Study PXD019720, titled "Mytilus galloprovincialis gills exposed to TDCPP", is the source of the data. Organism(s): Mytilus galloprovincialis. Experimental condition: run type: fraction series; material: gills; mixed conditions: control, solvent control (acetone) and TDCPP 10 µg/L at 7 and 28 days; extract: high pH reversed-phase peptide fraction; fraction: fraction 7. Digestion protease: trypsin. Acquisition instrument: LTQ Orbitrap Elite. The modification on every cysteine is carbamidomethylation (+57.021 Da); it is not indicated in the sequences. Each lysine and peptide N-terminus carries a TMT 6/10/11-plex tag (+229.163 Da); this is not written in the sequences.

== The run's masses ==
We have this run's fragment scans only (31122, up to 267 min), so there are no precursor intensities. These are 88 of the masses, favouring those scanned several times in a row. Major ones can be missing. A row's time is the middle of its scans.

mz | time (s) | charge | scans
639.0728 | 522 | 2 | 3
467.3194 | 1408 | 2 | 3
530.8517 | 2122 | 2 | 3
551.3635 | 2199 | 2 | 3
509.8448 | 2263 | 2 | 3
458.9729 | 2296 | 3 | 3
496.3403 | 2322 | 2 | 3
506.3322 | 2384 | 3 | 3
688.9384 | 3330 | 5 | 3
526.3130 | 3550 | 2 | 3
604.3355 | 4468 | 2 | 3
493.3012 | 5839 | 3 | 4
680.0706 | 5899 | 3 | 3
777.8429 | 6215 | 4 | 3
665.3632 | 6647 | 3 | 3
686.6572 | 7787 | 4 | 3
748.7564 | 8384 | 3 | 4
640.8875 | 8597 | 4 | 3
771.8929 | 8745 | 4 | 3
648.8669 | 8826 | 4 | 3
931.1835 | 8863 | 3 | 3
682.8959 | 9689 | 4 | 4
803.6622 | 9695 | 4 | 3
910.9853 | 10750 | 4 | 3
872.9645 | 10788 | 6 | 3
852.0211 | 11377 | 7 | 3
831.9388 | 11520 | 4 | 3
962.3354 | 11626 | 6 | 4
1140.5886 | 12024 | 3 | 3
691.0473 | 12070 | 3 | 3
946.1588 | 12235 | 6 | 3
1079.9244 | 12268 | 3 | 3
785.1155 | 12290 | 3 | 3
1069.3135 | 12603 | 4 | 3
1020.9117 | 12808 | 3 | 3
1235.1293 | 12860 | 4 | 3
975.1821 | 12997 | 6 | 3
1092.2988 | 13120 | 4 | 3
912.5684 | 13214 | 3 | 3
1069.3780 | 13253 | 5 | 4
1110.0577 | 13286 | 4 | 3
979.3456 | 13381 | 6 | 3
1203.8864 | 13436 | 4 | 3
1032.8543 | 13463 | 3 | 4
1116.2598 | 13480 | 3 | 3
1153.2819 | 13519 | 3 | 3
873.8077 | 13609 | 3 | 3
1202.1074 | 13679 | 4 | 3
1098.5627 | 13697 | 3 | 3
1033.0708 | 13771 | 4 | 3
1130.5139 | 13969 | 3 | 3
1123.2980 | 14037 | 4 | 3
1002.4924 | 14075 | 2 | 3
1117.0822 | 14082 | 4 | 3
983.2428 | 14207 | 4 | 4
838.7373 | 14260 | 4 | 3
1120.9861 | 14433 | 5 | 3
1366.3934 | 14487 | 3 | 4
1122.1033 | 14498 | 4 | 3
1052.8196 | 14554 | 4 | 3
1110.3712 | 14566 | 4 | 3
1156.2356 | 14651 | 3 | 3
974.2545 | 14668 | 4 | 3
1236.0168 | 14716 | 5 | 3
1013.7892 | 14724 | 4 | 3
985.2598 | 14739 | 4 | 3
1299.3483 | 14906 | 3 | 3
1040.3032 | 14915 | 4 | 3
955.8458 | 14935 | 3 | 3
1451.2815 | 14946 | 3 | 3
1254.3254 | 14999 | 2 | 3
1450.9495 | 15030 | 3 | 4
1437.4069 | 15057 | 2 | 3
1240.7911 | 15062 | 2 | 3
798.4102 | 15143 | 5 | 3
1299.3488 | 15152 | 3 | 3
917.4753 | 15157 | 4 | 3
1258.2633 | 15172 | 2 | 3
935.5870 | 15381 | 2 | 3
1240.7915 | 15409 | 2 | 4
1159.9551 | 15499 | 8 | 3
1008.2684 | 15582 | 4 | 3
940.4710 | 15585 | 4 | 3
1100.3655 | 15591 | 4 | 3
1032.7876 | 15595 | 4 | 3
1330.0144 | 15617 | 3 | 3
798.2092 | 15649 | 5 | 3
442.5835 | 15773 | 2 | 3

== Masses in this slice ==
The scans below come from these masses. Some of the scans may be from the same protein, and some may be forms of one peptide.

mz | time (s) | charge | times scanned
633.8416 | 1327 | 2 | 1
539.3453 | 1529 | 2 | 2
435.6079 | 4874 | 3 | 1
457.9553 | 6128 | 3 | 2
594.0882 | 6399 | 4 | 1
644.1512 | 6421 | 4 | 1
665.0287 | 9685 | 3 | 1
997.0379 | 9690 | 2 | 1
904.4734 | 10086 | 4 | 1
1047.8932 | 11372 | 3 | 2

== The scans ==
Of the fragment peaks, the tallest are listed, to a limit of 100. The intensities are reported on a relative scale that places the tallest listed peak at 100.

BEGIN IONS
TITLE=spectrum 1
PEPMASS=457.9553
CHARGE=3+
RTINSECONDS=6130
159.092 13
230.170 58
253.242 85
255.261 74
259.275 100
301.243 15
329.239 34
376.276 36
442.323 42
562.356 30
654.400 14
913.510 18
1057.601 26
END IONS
Possible sequences:
1) VIPDRWK | 95%
From: RIB43A-like with coiled-coils protein 2 (MGAL_10B031858, A0A8B6FBZ7)
Identified fragments: immonium W (159.092), cleaved tag (230.170), a1 (301.243), b1 (329.239), y1 (376.276), b2 (442.323), y2 (562.356), b4 (654.400), y5-NH3 (913.510)

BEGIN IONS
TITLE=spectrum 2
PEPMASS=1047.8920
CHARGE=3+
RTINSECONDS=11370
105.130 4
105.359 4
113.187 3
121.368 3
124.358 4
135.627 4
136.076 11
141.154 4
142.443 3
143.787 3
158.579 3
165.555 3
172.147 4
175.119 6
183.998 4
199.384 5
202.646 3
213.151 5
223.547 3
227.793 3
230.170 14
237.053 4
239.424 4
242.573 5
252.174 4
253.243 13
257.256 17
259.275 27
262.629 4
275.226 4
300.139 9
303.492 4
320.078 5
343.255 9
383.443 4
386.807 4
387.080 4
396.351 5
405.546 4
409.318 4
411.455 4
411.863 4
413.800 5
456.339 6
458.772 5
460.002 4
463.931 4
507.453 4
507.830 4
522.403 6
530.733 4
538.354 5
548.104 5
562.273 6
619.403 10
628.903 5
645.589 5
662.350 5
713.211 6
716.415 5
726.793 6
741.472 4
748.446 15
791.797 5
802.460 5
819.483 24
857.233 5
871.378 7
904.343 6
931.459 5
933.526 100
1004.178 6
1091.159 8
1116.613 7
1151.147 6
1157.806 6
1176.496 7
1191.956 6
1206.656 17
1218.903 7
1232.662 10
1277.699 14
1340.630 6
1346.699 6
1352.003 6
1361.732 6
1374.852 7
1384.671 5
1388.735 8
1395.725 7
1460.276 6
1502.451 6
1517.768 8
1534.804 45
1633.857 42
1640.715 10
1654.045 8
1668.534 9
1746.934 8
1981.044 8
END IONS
Possible sequences:
1) LLYEANPMAYLVEQAGGTATTGKER | 99%
From: D-fructose-1,6-bisphosphate 1-phosphohydrolase (MGAL_10B007825, A0A8B6DL23)
Identified fragments: immonium Y (136.076), y1 (175.119), cleaved tag (230.170), internal PMA (300.139), b1 (343.255), b2 (456.339), b3 (619.403), b4 (748.446), y5-NH3 (802.460), b5 (819.483), b6 (933.526), y10 (1206.656), b9 (1232.662), y11 (1277.699), y12-NH3 (1388.735), b10 (1395.725), y13-NH3 (1517.768), y13 (1534.804), y17 (1981.044)

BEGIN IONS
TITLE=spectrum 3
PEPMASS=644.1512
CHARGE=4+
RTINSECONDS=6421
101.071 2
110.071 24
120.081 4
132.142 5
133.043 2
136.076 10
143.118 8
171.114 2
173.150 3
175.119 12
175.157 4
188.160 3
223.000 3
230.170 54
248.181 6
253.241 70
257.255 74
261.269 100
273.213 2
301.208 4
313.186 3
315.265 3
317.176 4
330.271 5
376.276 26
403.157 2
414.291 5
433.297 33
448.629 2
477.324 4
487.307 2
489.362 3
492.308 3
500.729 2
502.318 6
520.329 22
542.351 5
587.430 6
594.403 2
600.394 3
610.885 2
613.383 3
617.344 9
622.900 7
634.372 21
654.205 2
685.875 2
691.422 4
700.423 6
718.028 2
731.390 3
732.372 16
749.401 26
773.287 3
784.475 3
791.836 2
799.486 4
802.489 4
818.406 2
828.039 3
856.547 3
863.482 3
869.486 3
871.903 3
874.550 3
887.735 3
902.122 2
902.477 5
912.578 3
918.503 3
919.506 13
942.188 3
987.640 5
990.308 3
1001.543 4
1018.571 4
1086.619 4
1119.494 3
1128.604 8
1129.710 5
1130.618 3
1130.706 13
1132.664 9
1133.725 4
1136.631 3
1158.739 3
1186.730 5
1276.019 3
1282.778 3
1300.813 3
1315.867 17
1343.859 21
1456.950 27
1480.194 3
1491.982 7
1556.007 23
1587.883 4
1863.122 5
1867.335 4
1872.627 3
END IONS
Possible sequences:
1) KKDANVIVVGLDNSGK | 99%
From: ADP-ribosylation factor-like protein 6 (MGAL_10B038969, A0A8B6FX86)
Identified fragments: cleaved tag (230.170), y1 (376.276), y2 (433.297), b6^3 (448.629), y3-H2O (502.318), y3 (520.329), b1 (587.430), y4-NH3 (617.344), b5^2 (622.900), y4 (634.372), y5-H2O (731.390), y5-NH3 (732.372), y5 (749.401), b9^2 (828.039), b10^2 (856.547), y7-NH3 (902.477), y7 (919.506), y8-NH3 (1001.543), y8 (1018.571), a6 (1315.867), b6 (1343.859), b7 (1456.950), b8 (1556.007)

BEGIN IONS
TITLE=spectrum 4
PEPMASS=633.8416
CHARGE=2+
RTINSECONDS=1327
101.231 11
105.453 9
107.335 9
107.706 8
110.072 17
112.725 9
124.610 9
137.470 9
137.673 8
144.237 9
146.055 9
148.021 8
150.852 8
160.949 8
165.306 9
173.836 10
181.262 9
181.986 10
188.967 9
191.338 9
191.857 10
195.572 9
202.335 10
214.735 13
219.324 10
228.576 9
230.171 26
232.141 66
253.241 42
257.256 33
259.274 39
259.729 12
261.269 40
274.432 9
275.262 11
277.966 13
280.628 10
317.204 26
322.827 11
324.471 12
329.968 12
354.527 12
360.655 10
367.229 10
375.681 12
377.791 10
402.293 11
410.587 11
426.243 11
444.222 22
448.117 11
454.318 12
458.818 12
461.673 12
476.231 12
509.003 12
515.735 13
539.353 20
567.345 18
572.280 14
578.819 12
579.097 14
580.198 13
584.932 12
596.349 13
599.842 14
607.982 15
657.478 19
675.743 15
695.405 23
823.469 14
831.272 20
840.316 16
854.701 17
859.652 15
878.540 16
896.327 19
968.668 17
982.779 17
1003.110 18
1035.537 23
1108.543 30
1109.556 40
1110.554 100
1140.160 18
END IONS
Possible sequences:
1) SLHQQPDGR | 98%
From: RIB43A-like with coiled-coils protein 2 (MGAL_10B031858, A0A8B6FBZ7)
Identified fragments: immonium H (110.072), cleaved tag (230.171), y2 (232.141), b1 (317.204), a2 (402.293), y4 (444.222), a3 (539.353), b3 (567.345), y5 (572.280), b4 (695.405), b5 (823.469), b7 (1035.537)

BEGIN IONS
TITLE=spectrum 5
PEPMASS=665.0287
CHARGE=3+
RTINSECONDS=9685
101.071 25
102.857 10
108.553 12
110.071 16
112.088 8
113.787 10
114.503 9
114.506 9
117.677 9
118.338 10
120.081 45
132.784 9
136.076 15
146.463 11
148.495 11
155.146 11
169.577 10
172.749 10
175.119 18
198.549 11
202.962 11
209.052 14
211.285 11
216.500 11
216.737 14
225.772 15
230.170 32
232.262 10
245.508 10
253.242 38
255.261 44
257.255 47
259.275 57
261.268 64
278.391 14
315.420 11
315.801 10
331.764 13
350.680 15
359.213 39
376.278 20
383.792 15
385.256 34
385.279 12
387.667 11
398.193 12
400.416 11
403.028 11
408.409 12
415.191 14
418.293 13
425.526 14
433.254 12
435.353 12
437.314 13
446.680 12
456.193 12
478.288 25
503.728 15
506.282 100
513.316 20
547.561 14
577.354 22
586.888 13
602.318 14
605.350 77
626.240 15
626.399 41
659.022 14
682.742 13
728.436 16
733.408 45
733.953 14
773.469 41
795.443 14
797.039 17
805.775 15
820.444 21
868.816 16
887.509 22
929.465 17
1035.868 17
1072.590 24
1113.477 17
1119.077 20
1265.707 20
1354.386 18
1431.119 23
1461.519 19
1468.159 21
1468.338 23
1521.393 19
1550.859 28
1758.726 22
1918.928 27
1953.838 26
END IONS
Possible sequences:
1) EFVQSTANNFLQPLR | 99%
From: Endophilin-B (MGAL_10B062503, A0A8B6EMN7)
Identified fragments: immonium Q (101.071), immonium R-NH3 (112.088), immonium F (120.081), y1 (175.119), cleaved tag (230.170), b1 (359.213), y3 (385.256), a2 (478.288), b2 (506.282), y4 (513.316), a3 (577.354), b3 (605.350), y5 (626.399), p-H2O^3 (659.022), b4 (733.408), y6 (773.469), b5 (820.444), y7 (887.509), y9 (1072.590)

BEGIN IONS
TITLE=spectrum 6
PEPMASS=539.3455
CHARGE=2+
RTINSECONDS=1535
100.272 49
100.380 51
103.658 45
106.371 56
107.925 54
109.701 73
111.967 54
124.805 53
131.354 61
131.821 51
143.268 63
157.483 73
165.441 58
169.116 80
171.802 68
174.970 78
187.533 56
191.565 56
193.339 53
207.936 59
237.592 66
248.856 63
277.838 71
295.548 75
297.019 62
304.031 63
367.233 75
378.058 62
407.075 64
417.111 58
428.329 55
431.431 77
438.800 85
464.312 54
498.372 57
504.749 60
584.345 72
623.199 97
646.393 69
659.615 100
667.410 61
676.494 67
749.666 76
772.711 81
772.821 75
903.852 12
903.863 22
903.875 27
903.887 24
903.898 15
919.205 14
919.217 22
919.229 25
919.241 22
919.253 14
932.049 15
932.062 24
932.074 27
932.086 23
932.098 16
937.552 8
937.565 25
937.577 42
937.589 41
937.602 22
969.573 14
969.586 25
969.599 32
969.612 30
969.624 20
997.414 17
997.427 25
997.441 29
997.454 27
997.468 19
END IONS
Possible sequences: not identified

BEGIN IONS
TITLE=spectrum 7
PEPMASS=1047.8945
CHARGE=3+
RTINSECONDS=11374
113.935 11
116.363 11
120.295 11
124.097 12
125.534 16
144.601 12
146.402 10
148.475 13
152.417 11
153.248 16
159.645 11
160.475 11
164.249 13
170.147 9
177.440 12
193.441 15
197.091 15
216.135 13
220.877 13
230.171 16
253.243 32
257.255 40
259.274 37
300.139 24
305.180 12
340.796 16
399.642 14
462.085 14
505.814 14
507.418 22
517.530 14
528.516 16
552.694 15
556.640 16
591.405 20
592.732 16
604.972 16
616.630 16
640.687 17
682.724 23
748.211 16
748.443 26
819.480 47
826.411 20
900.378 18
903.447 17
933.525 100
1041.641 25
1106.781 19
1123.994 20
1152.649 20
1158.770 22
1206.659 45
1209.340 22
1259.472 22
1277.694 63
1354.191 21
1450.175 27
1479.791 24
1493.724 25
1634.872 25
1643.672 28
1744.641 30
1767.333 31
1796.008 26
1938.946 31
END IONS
Same precursor as scan 2 and at about the same time. Shared peaks include scan 2's b4, b5, b6, y10 and y11.
Possible sequences:
1) LLYEANPMAYLVEQAGGTATTGKER | 60%
From: D-fructose-1,6-bisphosphate 1-phosphohydrolase (MGAL_10B007825, A0A8B6DL23), if the peptide is right
Identified fragments: cleaved tag (230.171), internal PMA (300.139), a3 (591.405), b4 (748.443), b5 (819.480), b6 (933.525), y10 (1206.659), y11 (1277.694)

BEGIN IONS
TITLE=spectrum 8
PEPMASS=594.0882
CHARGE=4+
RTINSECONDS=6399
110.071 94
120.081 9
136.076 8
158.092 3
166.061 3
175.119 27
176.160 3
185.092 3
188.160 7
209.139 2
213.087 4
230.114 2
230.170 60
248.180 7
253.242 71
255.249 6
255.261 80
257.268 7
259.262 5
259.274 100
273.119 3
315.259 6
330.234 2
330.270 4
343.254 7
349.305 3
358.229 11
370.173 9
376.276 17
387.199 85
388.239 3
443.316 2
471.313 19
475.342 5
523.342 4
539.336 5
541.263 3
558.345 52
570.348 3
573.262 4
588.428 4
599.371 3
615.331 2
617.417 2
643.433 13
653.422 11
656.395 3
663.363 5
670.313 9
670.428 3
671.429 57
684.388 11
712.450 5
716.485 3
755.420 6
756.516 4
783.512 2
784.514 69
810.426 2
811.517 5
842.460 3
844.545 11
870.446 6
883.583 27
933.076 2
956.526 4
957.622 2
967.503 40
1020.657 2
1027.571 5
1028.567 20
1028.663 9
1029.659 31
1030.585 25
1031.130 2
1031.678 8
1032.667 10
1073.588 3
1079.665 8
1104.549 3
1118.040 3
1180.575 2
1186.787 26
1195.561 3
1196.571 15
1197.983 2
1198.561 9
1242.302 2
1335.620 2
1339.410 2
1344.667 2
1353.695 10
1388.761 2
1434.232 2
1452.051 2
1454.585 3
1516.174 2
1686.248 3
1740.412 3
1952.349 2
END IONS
Possible sequences:
1) QLSILVHPDKNPADPDR | 99%
From: DnaJ homolog subfamily C member 8 (MGAL_10B017801, A0A8B6E415)
Identified fragments: immonium H (110.071), y1-NH3 (158.092), y1 (175.119), cleaved tag (230.170), y2-NH3 (273.119), a1 (330.234), b1 (358.229), y3-NH3 (370.173), y3 (387.199), a2 (443.316), b2 (471.313), b3 (558.345), internal PDK (570.348), y5 (573.262), a4 (643.433), b4-H2O (653.422), y6 (670.313), b4 (671.429), internal PDKN (684.388), a5 (756.516), b5 (784.514), b6 (883.583), y10 (1353.695)

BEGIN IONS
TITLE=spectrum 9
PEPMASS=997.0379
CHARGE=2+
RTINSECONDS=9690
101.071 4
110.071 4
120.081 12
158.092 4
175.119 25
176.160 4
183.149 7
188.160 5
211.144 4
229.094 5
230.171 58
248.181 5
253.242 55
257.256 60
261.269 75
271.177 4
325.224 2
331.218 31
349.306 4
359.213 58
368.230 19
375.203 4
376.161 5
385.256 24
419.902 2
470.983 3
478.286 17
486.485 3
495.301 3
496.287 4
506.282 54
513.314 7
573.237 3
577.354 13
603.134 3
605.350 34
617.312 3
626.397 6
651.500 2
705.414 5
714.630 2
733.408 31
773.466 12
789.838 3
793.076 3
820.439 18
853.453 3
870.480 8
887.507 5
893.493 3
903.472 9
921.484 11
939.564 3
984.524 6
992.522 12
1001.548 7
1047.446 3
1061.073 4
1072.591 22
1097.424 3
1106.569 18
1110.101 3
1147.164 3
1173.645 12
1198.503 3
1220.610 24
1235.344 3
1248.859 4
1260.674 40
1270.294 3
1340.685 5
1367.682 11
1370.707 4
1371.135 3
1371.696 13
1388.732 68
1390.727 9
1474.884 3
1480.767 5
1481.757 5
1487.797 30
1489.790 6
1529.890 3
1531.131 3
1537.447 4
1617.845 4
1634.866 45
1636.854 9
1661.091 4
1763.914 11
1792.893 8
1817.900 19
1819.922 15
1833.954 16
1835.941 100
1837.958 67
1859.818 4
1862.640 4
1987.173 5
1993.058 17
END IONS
Same neutral mass as scan 5, in a different charge state and at about the same time. Recurring here: scan 5's b5, y1, y3, y4, y5, y6, y7 and y9.
Possible sequences:
1) EFVQSTANNFLQPLR | 99%
From: Endophilin-B (MGAL_10B062503, A0A8B6EMN7)
Identified fragments: immonium Q (101.071), immonium F (120.081), y1-NH3 (158.092), y1 (175.119), internal PL-CO (183.149), internal PL (211.144), internal NN (229.094), cleaved tag (230.171), y2-NH3 (271.177), a1 (331.218), b1 (359.213), y3-NH3 (368.230), internal FVQ (375.203), internal NNF (376.161), y3 (385.256), a2 (478.286), y4-H2O (495.301), y4-NH3 (496.287), b2 (506.282), y4 (513.314), a3 (577.354), b3 (605.350), y5 (626.397), a4 (705.414), b4 (733.408), y6 (773.466), b5 (820.439), y7-NH3 (870.480), y7 (887.507), a6 (893.493), b6-H2O (903.472), b6 (921.484), y8-NH3 (984.524), b7 (992.522), y8 (1001.548), y9 (1072.591), b8 (1106.569), y10 (1173.645), b9 (1220.610), y11 (1260.674), b10 (1367.682), y12-H2O (1370.707), y12-NH3 (1371.696), y12 (1388.732), b11 (1480.767), y13 (1487.797), y14-NH3 (1617.845), y14 (1634.866)

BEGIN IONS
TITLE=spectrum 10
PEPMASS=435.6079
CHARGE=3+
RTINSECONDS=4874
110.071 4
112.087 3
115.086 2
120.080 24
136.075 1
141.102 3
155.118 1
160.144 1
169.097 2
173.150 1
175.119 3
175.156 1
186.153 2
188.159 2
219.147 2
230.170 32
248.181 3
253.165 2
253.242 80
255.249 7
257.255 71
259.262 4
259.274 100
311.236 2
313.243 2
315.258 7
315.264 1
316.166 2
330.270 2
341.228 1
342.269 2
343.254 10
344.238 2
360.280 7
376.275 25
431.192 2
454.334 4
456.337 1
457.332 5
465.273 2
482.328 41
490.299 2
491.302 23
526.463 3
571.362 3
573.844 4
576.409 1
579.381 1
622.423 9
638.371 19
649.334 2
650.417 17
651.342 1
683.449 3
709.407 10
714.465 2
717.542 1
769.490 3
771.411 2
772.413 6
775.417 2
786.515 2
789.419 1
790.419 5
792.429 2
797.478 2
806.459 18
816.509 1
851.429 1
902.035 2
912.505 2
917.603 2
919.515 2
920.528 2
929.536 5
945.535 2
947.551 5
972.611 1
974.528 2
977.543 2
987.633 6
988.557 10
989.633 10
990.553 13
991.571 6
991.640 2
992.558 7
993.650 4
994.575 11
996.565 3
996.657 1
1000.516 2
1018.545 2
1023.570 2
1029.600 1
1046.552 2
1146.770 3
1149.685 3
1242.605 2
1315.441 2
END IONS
Possible sequences:
1) LRPAFDK | 99%
From: Acetyl-CoA C-acetyltransferase (MGAL_10B085894, A0A8B6F6X0)
Identified fragments: immonium R-NH3 (112.087), immonium F (120.080), cleaved tag (230.170), a1 (315.258), internal PAF (316.166), b1 (343.254), y1 (376.275), internal PAFD (431.192), b6^2 (465.273), b2-NH3 (482.328), y2 (491.302), b3-NH3 (579.381), y3 (638.371), b4-NH3 (650.417), y4 (709.407), b5-NH3 (797.478), y5 (806.459), b6-NH3 (912.505), b6 (929.536), y6-NH3 (945.535)

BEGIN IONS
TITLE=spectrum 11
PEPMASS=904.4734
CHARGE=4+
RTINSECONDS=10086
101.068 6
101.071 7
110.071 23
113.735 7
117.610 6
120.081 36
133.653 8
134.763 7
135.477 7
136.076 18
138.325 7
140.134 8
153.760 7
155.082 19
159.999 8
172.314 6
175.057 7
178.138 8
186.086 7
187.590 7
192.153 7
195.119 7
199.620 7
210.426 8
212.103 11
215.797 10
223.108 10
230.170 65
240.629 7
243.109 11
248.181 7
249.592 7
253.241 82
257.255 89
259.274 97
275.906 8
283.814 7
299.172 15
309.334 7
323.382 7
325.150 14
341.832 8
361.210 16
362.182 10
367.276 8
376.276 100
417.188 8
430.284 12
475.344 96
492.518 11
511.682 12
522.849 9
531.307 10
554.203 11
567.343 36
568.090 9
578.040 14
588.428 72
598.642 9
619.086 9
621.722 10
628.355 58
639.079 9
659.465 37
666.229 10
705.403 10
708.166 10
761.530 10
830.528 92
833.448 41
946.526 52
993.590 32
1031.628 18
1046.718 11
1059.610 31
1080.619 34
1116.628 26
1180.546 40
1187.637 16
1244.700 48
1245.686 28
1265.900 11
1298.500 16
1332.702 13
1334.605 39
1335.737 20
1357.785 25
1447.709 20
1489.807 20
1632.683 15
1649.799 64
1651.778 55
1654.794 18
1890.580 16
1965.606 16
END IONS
Possible sequences: unknown

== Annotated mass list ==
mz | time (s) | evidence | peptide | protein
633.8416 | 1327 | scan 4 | SLHQQPDGR | RIB43A-like with coiled-coils protein 2 (A0A8B6FBZ7)
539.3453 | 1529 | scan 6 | not assigned | -
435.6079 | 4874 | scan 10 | LRPAFDK | Acetyl-CoA C-acetyltransferase (A0A8B6F6X0)
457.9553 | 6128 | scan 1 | VIPDRWK | RIB43A-like with coiled-coils protein 2 (A0A8B6FBZ7)
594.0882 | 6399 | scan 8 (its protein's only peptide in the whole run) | QLSILVHPDKNPADPDR | DnaJ homolog subfamily C member 8 (A0A8B6E415) (rests on one peptide)
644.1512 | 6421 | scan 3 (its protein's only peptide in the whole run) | KKDANVIVVGLDNSGK | ADP-ribosylation factor-like protein 6 (A0A8B6FX86) (rests on one peptide)
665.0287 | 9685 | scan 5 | EFVQSTANNFLQPLR | Endophilin-B (A0A8B6EMN7)
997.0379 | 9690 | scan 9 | EFVQSTANNFLQPLR | Endophilin-B (A0A8B6EMN7)
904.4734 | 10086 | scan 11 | not assigned | -
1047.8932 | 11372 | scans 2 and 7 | LLYEANPMAYLVEQAGGTATTGKER | D-fructose-1,6-bisphosphate 1-phosphohydrolase (A0A8B6DL23)

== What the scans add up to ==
- Scans 1 and 4: 2 peptides of RIB43A-like with coiled-coils protein 2 (MGAL_10B031858, A0A8B6FBZ7). These scans cover residues 100-108 and 269-275 of its 379 residues.